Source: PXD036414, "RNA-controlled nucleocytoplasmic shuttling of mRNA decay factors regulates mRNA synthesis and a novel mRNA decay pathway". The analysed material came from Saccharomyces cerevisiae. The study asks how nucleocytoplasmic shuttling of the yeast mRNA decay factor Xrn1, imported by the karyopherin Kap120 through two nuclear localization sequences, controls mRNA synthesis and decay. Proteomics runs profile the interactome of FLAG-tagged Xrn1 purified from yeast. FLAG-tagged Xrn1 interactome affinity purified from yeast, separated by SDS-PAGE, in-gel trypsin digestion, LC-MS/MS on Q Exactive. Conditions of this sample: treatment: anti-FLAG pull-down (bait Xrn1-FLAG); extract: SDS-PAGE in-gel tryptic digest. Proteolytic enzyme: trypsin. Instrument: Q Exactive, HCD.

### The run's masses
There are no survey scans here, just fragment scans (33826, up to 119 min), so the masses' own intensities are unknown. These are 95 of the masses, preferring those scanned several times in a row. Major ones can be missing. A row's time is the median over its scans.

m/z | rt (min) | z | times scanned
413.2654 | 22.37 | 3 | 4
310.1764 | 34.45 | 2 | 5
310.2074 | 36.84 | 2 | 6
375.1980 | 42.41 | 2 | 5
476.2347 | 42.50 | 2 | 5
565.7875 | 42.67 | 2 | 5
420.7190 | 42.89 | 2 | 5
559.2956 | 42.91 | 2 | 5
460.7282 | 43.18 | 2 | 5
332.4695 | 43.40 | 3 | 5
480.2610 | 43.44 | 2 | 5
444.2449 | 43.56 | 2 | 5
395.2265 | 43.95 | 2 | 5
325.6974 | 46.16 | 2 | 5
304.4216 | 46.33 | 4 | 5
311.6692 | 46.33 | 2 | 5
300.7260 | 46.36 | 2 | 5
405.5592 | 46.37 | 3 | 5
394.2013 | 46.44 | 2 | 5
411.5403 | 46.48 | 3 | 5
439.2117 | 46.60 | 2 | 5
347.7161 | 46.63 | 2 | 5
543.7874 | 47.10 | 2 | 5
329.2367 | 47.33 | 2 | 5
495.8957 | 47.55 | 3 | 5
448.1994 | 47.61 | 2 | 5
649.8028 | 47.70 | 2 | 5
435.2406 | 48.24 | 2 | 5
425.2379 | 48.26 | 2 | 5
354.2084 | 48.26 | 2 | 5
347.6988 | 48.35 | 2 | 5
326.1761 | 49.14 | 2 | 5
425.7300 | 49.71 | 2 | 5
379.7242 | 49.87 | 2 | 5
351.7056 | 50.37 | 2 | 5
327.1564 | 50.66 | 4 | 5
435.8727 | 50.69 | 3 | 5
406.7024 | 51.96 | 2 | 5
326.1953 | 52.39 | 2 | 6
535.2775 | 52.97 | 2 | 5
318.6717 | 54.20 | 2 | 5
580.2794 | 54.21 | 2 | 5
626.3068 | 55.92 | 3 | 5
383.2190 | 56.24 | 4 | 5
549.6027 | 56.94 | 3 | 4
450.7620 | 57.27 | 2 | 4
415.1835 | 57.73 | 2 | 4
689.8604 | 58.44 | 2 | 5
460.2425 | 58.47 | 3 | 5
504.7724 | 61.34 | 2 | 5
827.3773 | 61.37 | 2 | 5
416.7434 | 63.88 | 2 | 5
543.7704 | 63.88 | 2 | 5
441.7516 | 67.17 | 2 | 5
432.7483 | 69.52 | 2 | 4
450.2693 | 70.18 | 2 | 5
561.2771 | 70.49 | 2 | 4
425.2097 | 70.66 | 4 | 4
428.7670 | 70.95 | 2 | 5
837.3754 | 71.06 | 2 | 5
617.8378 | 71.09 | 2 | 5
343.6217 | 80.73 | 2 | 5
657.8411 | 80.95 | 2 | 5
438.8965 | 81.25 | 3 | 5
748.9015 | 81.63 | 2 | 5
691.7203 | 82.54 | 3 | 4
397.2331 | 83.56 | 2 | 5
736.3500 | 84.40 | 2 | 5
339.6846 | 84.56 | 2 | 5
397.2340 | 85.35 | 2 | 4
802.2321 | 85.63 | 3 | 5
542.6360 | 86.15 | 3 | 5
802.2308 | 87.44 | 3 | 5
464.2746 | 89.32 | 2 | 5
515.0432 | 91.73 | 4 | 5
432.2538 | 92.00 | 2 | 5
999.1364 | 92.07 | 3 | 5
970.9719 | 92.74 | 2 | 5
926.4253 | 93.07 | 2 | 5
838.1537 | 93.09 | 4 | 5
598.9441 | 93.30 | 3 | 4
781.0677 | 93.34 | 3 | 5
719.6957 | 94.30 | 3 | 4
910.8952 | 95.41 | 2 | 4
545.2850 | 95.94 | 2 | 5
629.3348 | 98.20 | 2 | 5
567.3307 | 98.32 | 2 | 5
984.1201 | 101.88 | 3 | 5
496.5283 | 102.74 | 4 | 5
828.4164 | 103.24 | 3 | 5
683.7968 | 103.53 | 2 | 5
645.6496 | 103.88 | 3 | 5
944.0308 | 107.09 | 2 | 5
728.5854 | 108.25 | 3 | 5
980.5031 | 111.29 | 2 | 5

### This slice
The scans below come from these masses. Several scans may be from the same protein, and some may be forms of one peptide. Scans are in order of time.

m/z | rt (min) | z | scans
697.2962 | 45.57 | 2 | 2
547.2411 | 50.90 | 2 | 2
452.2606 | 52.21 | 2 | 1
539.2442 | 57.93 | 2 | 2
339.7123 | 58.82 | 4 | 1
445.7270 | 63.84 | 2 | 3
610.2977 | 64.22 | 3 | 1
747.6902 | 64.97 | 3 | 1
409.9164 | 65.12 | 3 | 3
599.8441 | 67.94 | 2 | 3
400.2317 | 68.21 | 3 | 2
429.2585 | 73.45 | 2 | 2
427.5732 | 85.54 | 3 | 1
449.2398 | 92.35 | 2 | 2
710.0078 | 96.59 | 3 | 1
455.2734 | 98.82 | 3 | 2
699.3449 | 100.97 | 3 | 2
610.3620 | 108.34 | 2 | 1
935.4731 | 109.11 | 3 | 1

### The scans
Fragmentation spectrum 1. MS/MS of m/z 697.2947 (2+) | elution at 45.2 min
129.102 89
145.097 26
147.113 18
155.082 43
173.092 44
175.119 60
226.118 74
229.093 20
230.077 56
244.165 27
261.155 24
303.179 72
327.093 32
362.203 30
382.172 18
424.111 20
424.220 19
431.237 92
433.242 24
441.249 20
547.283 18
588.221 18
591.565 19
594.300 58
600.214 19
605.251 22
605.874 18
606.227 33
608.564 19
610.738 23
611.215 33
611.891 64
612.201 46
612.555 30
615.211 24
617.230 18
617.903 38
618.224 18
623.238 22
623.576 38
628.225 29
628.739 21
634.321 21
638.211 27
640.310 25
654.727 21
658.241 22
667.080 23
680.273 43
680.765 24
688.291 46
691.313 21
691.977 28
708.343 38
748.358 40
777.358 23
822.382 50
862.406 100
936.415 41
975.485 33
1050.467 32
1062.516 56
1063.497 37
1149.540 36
Ranking:
1. DNNNNNNYQQR - confident, 99%
From: Nuclear and cytoplasmic polyadenylated RNA-binding protein PUB1 (PUB1, P32588)
Peaks accounted for:
431.237	y3
303.179	y2
175.119	y1
594.300	y4
230.077	b2
822.382	y6
688.291	precursor-H2O(2+)
936.415	y7
708.343	y5
1050.467	y8
327.093	b3-NH3
691.313	y5-NH3

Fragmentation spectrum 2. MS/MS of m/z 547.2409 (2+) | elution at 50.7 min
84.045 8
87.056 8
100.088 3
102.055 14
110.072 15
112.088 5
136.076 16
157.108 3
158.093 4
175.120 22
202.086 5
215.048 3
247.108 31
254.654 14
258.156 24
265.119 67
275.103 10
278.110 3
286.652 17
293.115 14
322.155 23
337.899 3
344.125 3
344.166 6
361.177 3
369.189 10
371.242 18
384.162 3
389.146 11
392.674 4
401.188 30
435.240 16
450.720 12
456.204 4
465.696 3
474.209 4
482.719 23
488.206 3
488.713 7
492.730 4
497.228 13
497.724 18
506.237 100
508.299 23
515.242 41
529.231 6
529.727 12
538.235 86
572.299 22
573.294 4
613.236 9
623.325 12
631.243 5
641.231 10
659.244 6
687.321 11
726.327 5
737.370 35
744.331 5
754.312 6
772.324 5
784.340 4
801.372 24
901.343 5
Ranking:
1. EYNDHIM[+15.9949]R - confident, 99%
From: Deadenylation-dependent mRNA-decapping factor PAT1 (PAT1, P25644)
Peaks accounted for:
538.235	precursor-H2O(2+)
265.119	a2
515.242	precursor-CH4SO(2+)
737.370	y6-CH4SO
401.188	y6(2+)
801.372	y6
258.156	y2-CH4SO
482.719	y7(2+)
508.299	y4-CH4SO
322.155	y2
572.299	y4
175.120	y1
371.242	y3-CH4SO
286.652	y4(2+)
435.240	y3
136.076	Y immonium
110.072	H immonium
254.654	y4-CH4SO(2+)
293.115	b2
102.055	a1
450.720	y7-CH4SO(2+)
623.325	y5-CH4SO
389.146	b3-H2O
687.321	y5
641.231	b5-H2O
369.189	y6-CH4SO(2+)
275.103	b2-H2O
84.045	E-H2O immonium
87.056	N immonium
659.244	b5
344.166	y5(2+)
754.312	b6-H2O
901.343	b7-H2O
112.088	R-NH3 immonium
744.331	a6
772.324	b6
392.674	y6-NH3(2+)
158.093	y1-NH3
474.209	y7-NH3(2+)
784.340	y6-NH3
157.108	y1-H2O

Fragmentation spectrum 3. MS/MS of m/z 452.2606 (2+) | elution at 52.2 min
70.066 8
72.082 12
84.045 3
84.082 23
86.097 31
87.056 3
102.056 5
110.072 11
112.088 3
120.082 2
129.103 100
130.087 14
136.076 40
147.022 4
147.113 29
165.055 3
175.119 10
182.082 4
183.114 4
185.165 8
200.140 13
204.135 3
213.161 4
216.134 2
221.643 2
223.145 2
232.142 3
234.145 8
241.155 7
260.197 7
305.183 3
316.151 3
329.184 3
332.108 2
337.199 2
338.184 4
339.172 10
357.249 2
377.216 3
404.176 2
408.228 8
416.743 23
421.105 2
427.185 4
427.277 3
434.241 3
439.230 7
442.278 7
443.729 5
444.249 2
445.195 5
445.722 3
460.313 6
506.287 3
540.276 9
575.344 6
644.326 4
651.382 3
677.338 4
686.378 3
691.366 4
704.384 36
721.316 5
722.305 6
Ranking:
1. AKEDSLIK - confident, 99%
From: H/ACA ribonucleoprotein complex subunit CBF5 (CBF5, P33322)
Peaks accounted for:
129.103	y1-H2O
704.384	y6
86.097	L/I immonium
147.113	y1
84.082	K-NH3 immonium
416.743	y7(2+)
130.087	y1-NH3
200.140	b2
408.228	y7-NH3(2+)
260.197	y2
575.344	y5
460.313	y4
102.056	E immonium
445.195	int. EDSL
427.185	b4-NH3
183.114	b2-NH3
644.326	b6
84.045	E-H2O immonium
316.151	int. DSL
329.184	b3
686.378	y6-H2O
332.108	int. EDS

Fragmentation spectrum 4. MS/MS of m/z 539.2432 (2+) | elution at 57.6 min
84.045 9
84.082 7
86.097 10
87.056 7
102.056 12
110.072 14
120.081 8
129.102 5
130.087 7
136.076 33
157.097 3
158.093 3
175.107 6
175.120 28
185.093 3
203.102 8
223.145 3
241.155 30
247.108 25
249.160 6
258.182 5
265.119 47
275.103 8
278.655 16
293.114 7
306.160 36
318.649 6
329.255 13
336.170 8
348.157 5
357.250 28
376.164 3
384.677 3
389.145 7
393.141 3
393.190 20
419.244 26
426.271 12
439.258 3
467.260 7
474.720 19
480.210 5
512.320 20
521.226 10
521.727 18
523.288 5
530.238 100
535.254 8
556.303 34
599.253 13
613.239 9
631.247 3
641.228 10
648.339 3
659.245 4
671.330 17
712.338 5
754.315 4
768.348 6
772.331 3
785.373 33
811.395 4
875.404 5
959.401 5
Compared with scan 2, this peptide measures about 16.00 Da lighter. Recurring here: scan 2's b2, b5, b6 and y1. Shifted by that mass, divided by the ion's charge: that scan's y2 to 306.160, y3 to 419.244, y4 to 556.303, y4(2+) to 278.655, y5 to 671.330.
Ranking:
1. EYNDHIMR - confident, 99%
From: Deadenylation-dependent mRNA-decapping factor PAT1 (PAT1, P25644)
Peaks accounted for:
530.238	precursor-H2O(2+)
265.119	a2
306.160	y2
556.303	y4
785.373	y6
136.076	Y immonium
175.120	y1
419.244	y3
393.190	y6(2+)
474.720	y7(2+)
671.330	y5
278.655	y4(2+)
110.072	H immonium
102.056	a1
641.228	b5-H2O
86.097	L/I immonium
84.045	E-H2O immonium
336.170	y5(2+)
275.103	b2-H2O
293.114	b2
87.056	N immonium
389.145	b3-H2O
768.348	y6-NH3
659.245	b5
754.315	b6-H2O
384.677	y6-NH3(2+)
158.093	y1-NH3
393.141	int. YND
772.331	b6
631.247	a5

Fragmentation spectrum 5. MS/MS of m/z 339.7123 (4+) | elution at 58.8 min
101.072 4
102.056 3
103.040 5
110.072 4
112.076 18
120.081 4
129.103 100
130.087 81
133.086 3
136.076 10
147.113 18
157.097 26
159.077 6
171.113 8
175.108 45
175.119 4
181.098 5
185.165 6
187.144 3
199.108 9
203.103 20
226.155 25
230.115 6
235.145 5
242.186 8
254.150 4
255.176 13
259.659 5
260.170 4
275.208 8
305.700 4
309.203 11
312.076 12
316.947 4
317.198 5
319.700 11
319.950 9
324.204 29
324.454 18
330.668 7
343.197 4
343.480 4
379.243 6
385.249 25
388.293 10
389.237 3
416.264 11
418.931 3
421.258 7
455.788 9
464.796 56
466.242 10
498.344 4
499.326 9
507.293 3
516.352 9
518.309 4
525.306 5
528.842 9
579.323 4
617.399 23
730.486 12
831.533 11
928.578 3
Ranking:
1. TTPKPTLTQLKK - confident, 99%
From: Deadenylation-dependent mRNA-decapping factor PAT1 (PAT1, P25644)
Peaks accounted for:
129.103	y1-H2O
130.087	y1-NH3
464.796	y8(2+)
175.108	a2
385.249	y10(3+)
226.155	int. PK
617.399	y5
203.103	b2
147.113	y1
730.486	y6
309.203	y5(2+)
831.533	y7
388.293	y3
199.108	int. TP
455.788	y8-H2O(2+)
528.842	y9(2+)
516.352	y4
499.326	y4-NH3
242.186	int. LK
171.113	int. TP-CO
275.208	y2
230.115	int. TQ
525.306	b5
181.098	int. TP-H2O
343.197	int. LTQ
498.344	y4-H2O
254.150	b5-H2O(2+)
101.072	Q immonium
928.578	y8
418.931	y11(3+)
507.293	b5-H2O

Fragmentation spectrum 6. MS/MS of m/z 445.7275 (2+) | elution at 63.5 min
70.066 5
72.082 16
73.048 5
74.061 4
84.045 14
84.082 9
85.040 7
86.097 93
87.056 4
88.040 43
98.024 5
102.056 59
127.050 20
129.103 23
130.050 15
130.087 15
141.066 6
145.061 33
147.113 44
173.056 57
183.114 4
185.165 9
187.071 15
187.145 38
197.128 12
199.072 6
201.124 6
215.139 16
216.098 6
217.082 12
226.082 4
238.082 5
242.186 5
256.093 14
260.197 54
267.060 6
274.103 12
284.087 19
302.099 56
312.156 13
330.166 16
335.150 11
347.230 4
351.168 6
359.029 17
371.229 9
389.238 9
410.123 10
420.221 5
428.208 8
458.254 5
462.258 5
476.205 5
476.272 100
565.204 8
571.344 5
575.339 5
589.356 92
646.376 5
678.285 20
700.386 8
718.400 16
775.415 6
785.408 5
Ranking:
1. DGEISELK - confident, 99%
From: Deadenylation-dependent mRNA-decapping factor PAT1 (PAT1, P25644)
Peaks accounted for:
476.272	y4
86.097	L/I immonium
589.356	y5
102.056	E immonium
173.056	b2
302.099	b3
260.197	y2
147.113	y1
88.040	a1
145.061	a2
129.103	y1-H2O
284.087	b3-H2O
330.166	int. EIS
718.400	y6
130.087	y1-NH3
187.071	int. GE
84.045	E-H2O immonium
312.156	int. EIS-H2O
274.103	a3
217.082	int. SE
84.082	K-NH3 immonium
389.238	y3
371.229	y3-H2O
700.386	y6-H2O
201.124	int. IS
775.415	y7
199.072	int. SE-H2O
242.186	y2-H2O
571.344	y5-H2O
183.114	int. IS-H2O
Likely also present: NEALDLSK, charge 2, m/z 445.24; its peaks: y3 347.230, y4 462.258, y5 575.339, y6 646.376

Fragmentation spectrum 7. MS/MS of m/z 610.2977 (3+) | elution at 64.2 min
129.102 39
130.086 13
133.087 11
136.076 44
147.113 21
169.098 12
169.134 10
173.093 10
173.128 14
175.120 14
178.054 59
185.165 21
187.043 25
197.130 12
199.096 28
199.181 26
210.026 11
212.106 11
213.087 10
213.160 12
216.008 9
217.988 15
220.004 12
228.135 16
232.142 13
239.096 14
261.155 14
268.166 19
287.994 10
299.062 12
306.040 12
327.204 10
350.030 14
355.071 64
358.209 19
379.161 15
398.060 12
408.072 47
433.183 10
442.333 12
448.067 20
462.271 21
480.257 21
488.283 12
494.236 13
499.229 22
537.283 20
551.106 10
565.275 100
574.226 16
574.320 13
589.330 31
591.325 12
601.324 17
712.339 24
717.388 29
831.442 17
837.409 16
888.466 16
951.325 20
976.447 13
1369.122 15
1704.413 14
Ranking:
1. RSSYAFNNGNGATNLNK at M+1 - confident, 98%
From: Deadenylation-dependent mRNA-decapping factor PAT1 (PAT1, P25644)
Peaks accounted for:
565.275	b5
136.076	Y immonium
129.102	y1-H2O
589.330	y5
717.388	y7
712.339	b6
499.229	b9(2+)
147.113	y1
831.442	y8
888.466	y9
261.155	y2
130.086	y1-NH3
494.236	b4
488.283	y4
433.183	int. FNNG

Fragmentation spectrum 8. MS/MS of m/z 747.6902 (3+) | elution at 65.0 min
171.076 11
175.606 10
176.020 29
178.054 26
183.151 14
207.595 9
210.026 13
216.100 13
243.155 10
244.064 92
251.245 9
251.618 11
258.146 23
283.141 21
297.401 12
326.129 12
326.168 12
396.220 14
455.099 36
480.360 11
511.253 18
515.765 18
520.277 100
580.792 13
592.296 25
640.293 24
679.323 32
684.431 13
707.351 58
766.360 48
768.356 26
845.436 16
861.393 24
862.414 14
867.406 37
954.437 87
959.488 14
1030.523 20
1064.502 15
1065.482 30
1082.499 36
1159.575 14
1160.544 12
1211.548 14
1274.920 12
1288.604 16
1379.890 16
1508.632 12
Ranking:
1. KEYVPLDNAEQSTSSSQETK - confident, 99%
From: H/ACA ribonucleoprotein complex subunit CBF5 (CBF5, P33322)
Peaks accounted for:
520.277	b4
954.437	y9
766.360	y7
867.406	y8
1082.499	y10
679.323	y6
1065.482	y10-NH3
592.296	y5
861.393	y16(2+)
640.293	int. PLDNAE
258.146	b2
1030.523	b9
511.253	int. PLDNA
515.765	b9(2+)
845.436	b7
1064.502	y10-H2O
1211.548	y11
1159.575	b10
959.488	b8
216.100	int. QS

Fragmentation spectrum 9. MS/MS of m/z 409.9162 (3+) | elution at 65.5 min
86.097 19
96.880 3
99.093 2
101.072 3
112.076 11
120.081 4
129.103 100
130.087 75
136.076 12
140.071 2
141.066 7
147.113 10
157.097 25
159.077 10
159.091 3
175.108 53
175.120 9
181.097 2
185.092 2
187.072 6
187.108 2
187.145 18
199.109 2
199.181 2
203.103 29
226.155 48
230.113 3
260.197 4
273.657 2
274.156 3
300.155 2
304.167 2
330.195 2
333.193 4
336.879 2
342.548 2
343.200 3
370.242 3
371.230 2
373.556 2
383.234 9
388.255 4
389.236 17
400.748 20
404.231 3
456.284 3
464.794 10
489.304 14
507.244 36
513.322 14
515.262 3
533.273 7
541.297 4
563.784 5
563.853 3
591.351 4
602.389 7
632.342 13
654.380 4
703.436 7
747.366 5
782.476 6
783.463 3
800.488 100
Against scan 5, this peptide measures about 128.09 Da lighter. The peaks in common include that scan's b2 and y1. Moved by the same mass: that scan's y3 to 260.197 (y2 here), y4 to 388.255 (y3 here), y5 to 489.304 (y4 here), y6 to 602.389 (y5 here), y7 to 703.436 (y6 here).
Ranking:
1. TTPKPTLTQLK - confident, 99%
From: Deadenylation-dependent mRNA-decapping factor PAT1 (PAT1, P25644)
Peaks accounted for:
800.488	y7
129.103	y1-H2O
130.087	y1-NH3
175.108	a2
226.155	int. PK
203.103	b2
400.748	y7(2+)
86.097	L/I immonium
489.304	y4
513.322	y9(2+)
147.113	y1
464.794	y8(2+)
602.389	y5
703.436	y6
782.476	y7-H2O
541.297	int. PTLTQ
388.255	y3
260.197	y2
654.380	int. PTLTQL
343.200	int. LTQ
101.072	Q immonium
230.113	int. TQ
783.463	y7-NH3
456.284	y8-NH3(2+)
342.548	y9(3+)
371.230	y3-NH3
185.092	b2-H2O
199.109	int. TP
181.097	int. TP-H2O
300.155	b3

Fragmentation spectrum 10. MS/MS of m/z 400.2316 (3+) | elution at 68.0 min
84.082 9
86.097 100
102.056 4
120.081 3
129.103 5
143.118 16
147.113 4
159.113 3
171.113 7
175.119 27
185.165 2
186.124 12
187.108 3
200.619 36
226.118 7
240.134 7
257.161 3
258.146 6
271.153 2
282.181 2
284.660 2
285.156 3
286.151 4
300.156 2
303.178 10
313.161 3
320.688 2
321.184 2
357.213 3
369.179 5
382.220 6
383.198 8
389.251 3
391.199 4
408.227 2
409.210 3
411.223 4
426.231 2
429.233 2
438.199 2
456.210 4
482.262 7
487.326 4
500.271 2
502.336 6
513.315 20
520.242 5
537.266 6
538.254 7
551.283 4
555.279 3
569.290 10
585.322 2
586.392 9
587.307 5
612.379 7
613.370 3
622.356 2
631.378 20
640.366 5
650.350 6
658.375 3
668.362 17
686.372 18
Ranking:
1. EKELSVLPQR - confident, 99%
From: Deadenylation-dependent mRNA-decapping factor PAT1 (PAT1, P25644)
Peaks accounted for:
86.097	L/I immonium
200.619	y3(2+)
175.119	y1
513.315	y4
686.372	b6
668.362	b6-H2O
569.290	b5-H2O
303.178	y2
84.082	K-NH3 immonium
240.134	b2-H2O
482.262	b4-H2O
226.118	int. PQ
612.379	y5
382.220	y3-H2O
258.146	b2
587.307	b5
369.179	b3-H2O
286.151	y2-NH3
102.056	a1
257.161	y4(2+)
658.375	a6
159.113	int. SV-CO
187.108	int. SV
500.271	b4
429.233	int. ELSV

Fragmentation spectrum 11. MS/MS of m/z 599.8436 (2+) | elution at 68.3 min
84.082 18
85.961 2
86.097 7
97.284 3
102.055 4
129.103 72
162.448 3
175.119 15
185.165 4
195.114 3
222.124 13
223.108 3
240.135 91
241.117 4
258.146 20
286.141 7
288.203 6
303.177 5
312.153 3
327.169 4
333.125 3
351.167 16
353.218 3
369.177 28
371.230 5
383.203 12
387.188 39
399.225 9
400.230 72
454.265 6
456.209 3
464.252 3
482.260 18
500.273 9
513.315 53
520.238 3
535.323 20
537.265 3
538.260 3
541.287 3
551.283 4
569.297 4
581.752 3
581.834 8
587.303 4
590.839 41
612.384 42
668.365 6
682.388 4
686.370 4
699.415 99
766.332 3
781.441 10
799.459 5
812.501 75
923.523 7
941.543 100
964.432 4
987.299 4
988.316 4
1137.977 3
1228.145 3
Same neutral mass as scan 10, in a different charge state and at about the same time. Shared peaks include that scan's b2, b4, b5, b6, y1, y2, y4 and y5.
Ranking:
1. EKELSVLPQR - confident, 99%
From: Deadenylation-dependent mRNA-decapping factor PAT1 (PAT1, P25644)
Peaks accounted for:
941.543	y8
699.415	y6
240.135	b2-H2O
812.501	y7
400.230	y3
513.315	y4
612.384	y5
590.839	precursor-H2O(2+)
387.188	b3
369.177	b3-H2O
535.323	y9(2+)
258.146	b2
84.082	K-NH3 immonium
482.260	b4-H2O
175.119	y1
383.203	y3-NH3
781.441	b7-H2O
500.273	b4
86.097	L/I immonium
923.523	y8-H2O
668.365	b6-H2O
371.230	int. KEL
303.177	y2
799.459	b7
569.297	b5-H2O
241.117	b2-NH3
102.055	a1
686.370	b6
682.388	y6-NH3
587.303	b5
353.218	int. KEL-H2O

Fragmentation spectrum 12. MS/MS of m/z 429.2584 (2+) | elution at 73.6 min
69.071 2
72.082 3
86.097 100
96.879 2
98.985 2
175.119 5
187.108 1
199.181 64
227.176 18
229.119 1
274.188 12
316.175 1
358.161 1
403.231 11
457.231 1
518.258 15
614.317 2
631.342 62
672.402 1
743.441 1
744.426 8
Ranking:
1. IIIDEVR - confident, 98%
From: Deadenylation-dependent mRNA-decapping factor PAT1 (PAT1, P25644)
Peaks accounted for:
86.097	L/I immonium
199.181	a2
631.342	y5
227.176	b2
518.258	y4
274.188	y2
403.231	y3
744.426	y6
175.119	y1
72.082	V immonium
614.317	y5-NH3
316.175	y5(2+)
358.161	int. IDE
229.119	int. ID
457.231	int. IDEV

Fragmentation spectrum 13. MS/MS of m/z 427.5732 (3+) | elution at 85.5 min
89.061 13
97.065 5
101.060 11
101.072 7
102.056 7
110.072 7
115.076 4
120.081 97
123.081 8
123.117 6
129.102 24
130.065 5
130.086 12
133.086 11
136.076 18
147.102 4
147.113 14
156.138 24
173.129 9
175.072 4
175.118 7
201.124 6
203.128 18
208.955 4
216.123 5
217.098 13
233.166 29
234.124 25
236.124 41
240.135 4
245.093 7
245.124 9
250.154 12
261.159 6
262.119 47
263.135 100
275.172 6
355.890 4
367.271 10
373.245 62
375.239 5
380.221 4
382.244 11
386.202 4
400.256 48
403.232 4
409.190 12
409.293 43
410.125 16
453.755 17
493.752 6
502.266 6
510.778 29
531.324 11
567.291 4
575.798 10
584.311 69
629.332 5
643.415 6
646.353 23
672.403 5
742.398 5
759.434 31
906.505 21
Ranking:
1. IFNFLDKQQK - confident, 99%
From: Deadenylation-dependent mRNA-decapping factor PAT1 (PAT1, P25644)
Peaks accounted for:
120.081	F immonium
584.311	y9(2+)
759.434	y6
233.166	a2
510.778	y8(2+)
129.102	y1-H2O
646.353	y5
906.505	y7
453.755	y7(2+)
147.113	y1
409.190	int. FNF
130.086	y1-NH3
531.324	y4
575.798	y9-NH3(2+)
101.072	Q immonium
261.159	b2
502.266	y8-NH3(2+)
275.172	y2
629.332	y5-NH3
386.202	y3-NH3
380.221	y6(2+)
403.232	y3

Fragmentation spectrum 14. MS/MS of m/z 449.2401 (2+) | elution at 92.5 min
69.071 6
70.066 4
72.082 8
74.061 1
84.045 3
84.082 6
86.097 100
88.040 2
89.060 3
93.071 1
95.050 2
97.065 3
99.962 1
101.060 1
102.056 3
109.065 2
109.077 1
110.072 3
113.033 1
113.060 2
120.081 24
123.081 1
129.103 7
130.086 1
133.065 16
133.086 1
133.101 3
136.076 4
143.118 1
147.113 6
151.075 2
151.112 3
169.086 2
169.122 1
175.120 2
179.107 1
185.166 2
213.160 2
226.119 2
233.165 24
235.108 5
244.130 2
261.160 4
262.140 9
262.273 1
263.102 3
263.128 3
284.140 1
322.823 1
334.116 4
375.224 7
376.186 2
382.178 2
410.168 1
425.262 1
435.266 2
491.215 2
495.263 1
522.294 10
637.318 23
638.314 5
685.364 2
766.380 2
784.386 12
Ranking:
1. IFN[+0.9840]FLDK - confident, 99%
From: Deadenylation-dependent mRNA-decapping factor PAT1 (PAT1, P25644)
Peaks accounted for:
86.097	L/I immonium
120.081	F immonium
233.165	a2
637.318	y5
784.386	y6
522.294	y4
262.140	y2
129.103	y1-H2O
375.224	y3
147.113	y1
84.082	K-NH3 immonium
235.108	int. FN[+0.9840]-CO
261.160	b2
263.102	int. FN[+0.9840]
491.215	int. N[+0.9840]FLD
88.040	D immonium
376.186	b3
766.380	y6-H2O
244.130	y2-H2O
410.168	int. FN[+0.9840]F
130.086	y1-NH3

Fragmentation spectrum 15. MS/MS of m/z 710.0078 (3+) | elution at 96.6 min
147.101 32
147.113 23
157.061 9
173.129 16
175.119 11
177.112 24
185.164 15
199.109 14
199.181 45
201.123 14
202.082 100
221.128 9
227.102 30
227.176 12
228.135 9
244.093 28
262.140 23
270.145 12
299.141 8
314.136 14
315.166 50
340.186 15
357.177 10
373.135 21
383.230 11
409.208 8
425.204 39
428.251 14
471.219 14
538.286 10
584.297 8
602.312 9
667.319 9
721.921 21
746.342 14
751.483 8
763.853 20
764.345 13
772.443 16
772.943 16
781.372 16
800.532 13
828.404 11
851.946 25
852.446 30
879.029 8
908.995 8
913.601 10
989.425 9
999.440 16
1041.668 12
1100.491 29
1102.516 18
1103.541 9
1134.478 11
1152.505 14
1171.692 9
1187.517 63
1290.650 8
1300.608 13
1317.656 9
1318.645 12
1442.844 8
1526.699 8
Ranking:
1. SNILSSPEISTW[+31.9898]NEIYDK - fairly confident, 90%
From: Deadenylation-dependent mRNA-decapping factor PAT1 (PAT1, P25644)
Peaks accounted for:
202.082	b2
1187.517	y9
315.166	b3
199.181	int. IL-CO
425.204	y3
227.102	int. PE
1100.491	y8
244.093	int. NE
262.140	y2
147.113	y1
763.853	y12(2+)
781.372	y6
999.440	y7
173.129	int. LS-CO
340.186	int. PEI
314.136	int. SPE
201.123	int. LS
199.109	int. PE-CO
428.251	b4
764.345	y6-NH3
1300.608	y10
227.176	int. IL
828.404	b8
538.286	y4
357.177	int. NEI
602.312	b6
228.135	int. NI
1526.699	y12
584.297	b6-H2O

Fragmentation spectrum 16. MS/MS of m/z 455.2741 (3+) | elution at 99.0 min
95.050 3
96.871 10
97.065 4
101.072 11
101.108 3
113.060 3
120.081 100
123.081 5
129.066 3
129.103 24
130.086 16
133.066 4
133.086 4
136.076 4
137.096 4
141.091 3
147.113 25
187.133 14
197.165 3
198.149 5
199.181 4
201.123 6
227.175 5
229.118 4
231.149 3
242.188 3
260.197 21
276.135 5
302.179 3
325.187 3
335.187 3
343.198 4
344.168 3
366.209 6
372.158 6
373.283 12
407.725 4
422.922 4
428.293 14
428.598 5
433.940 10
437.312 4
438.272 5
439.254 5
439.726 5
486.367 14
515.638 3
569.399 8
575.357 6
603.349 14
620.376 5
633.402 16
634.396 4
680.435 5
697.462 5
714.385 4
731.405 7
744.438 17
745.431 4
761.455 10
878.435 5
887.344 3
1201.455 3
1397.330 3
Ranking:
1. KVDLFQM[+15.9949]IILK - confident, 99%
From: Deadenylation-dependent mRNA-decapping factor PAT1 (PAT1, P25644)
Peaks accounted for:
120.081	F immonium
147.113	y1
129.103	y1-H2O
260.197	y2
744.438	y6-NH3
633.402	y5
130.086	y1-NH3
603.349	b5
486.367	y4
373.283	y3
101.072	Q immonium
433.940	precursor-CH4SO(3+)
761.455	y6
569.399	y5-CH4SO
731.405	b6
201.123	int. DL-CO
366.209	b6(2+)
575.357	a5
438.272	b4-H2O
439.254	b4-NH3
276.135	int. FQ
439.726	b7(2+)
878.435	b7
697.462	y6-CH4SO
227.175	int. II
343.198	b3
199.181	int. II-CO
714.385	b6-NH3
229.118	int. DL
325.187	b3-H2O
302.179	b5(2+)
101.108	a1
242.188	y2-H2O

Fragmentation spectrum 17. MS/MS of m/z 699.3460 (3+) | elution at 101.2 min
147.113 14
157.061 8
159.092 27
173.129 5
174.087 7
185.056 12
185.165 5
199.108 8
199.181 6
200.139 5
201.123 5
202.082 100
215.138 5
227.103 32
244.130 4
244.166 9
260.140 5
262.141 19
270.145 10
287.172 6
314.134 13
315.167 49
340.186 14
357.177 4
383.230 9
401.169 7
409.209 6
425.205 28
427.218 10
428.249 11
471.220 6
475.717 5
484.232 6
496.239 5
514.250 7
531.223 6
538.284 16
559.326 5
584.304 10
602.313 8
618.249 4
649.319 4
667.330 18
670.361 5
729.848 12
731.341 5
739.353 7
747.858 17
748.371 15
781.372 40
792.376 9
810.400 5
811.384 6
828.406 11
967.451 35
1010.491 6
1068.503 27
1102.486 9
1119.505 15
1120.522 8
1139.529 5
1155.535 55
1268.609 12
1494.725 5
Against scan 15, the neutral mass is about 31.99 Da lighter. Recurring here: that scan's b4, b6, b8, y1, y2, y3, y4 and y6. Moved by the same mass: scan 15's y7 to 967.451, y8 to 1068.503, y9 to 1155.535, y10 to 1268.609, y12 to 1494.725.
Ranking:
1. SNILSSPEISTWNEIYDK - confident, 99%
From: Deadenylation-dependent mRNA-decapping factor PAT1 (PAT1, P25644)
Peaks accounted for:
202.082	b2
1155.535	y9
315.167	b3
781.372	y6
967.451	y7
227.103	int. PE
425.205	y3
159.092	W immonium
1068.503	y8
262.141	y2
667.330	y5
747.858	y12(2+)
538.284	y4
340.186	int. PEI
147.113	y1
314.134	int. SPE
1268.609	y10
185.056	b2-NH3
428.249	b4
828.406	b8
584.304	b6-H2O
427.218	int. SPEI
602.313	b6
199.108	int. PE-CO
401.169	int. SSPE
739.353	y12-NH3(2+)
174.087	a2
811.384	b8-NH3
531.223	int. TWNE
484.232	y7(2+)
287.172	a3
810.400	b8-H2O
201.123	int. LS
173.129	int. LS-CO
1494.725	y12
475.717	y7-NH3(2+)
649.319	y5-H2O
244.130	y2-H2O
357.177	int. NEI

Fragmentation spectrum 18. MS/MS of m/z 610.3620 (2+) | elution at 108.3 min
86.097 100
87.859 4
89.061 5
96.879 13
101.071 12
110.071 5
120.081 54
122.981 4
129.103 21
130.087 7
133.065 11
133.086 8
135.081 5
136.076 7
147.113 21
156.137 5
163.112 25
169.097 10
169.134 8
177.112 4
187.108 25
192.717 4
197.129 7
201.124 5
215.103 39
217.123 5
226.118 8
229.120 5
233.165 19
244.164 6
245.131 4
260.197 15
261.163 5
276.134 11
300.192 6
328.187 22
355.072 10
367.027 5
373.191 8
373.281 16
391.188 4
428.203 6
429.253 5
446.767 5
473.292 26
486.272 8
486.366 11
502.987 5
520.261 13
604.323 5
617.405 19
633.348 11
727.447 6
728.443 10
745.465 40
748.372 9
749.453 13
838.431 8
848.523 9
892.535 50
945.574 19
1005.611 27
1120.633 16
Relative to scan 16, the neutral mass is about 144.09 Da lighter. Recurring here: scan 16's y1, y2, y3 and y4.
Ranking:
1. VDLFQMIILK - confident, 99%
From: Deadenylation-dependent mRNA-decapping factor PAT1 (PAT1, P25644)
Peaks accounted for:
86.097	L/I immonium
120.081	F immonium
892.535	y7
745.465	y6
215.103	b2
1005.611	y8
187.108	a2
328.187	b3
129.103	y1-H2O
147.113	y1
617.405	y5
373.281	y3
260.197	y2
520.261	int. LFQM
101.071	Q immonium
276.134	int. FQ
486.366	y4
728.443	y6-NH3
486.272	int. QMII
373.191	int. QMI
130.087	y1-NH3
300.192	a3
446.767	y7(2+)
201.124	int. DL-CO
229.120	int. DL
245.131	int. MI

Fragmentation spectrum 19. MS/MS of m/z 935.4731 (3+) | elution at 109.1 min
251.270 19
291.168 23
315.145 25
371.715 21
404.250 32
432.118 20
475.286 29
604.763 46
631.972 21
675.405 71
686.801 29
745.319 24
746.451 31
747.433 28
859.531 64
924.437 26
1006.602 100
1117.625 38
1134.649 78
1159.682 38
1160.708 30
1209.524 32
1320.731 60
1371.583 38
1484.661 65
Ranking:
1. LQNDKFM[+15.9949]DEAYIWQFLASLALSGK - fairly confident, 90%
From: Deadenylation-dependent mRNA-decapping factor PAT1 (PAT1, P25644)
Peaks accounted for:
1006.602	y10
1134.649	y11
675.405	y7
1484.661	b12
859.531	y9
1320.731	y12
604.763	b10(2+)
1117.625	y11-NH3
1371.583	b11
404.250	y4
746.451	y8
475.286	y5
315.145	int. WQ
291.168	y3

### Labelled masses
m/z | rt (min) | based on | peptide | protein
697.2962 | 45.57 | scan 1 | DNNNNNNYQQR | PUB1
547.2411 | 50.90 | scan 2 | EYNDHIM[+15.9949]R | PAT1
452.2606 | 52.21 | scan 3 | AKEDSLIK | CBF5
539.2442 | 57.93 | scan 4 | EYNDHIMR | PAT1
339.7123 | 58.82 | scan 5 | TTPKPTLTQLKK | PAT1
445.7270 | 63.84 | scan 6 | DGEISELK | PAT1
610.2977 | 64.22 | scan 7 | RSSYAFNNGNGATNLNK at M+1 | PAT1
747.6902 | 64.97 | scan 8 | KEYVPLDNAEQSTSSSQETK | CBF5
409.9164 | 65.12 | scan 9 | TTPKPTLTQLK | PAT1
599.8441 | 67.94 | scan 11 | EKELSVLPQR | PAT1
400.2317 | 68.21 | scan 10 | EKELSVLPQR | PAT1
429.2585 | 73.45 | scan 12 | IIIDEVR | PAT1
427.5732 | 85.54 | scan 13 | IFNFLDKQQK | PAT1
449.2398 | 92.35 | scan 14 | IFN[+0.9840]FLDK | PAT1
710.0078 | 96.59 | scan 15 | SNILSSPEISTW[+31.9898]NEIYDK | PAT1
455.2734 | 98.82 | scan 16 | KVDLFQM[+15.9949]IILK | PAT1
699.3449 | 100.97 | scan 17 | SNILSSPEISTWNEIYDK | PAT1
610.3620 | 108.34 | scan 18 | VDLFQMIILK | PAT1
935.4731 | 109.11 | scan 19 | LQNDKFM[+15.9949]DEAYIWQFLASLALSGK | PAT1

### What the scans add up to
- Scans 2, 4, 5, 6, 7, 9, 10, 11, 12, 13, 14, 15, 16, 17, 18 and 19: 13 peptides of Deadenylation-dependent mRNA-decapping factor PAT1 (PAT1, P25644). These scans cover residues 455-471, 539-548, 572-593, 651-668, 685-716, 722-728, 745-754 and 789-796 of its 796 residues.
- Scans 3 and 8: 2 peptides of H/ACA ribonucleoprotein complex subunit CBF5 (CBF5, P33322). These scans cover residues 384-403 and 412-419 of its 483 residues.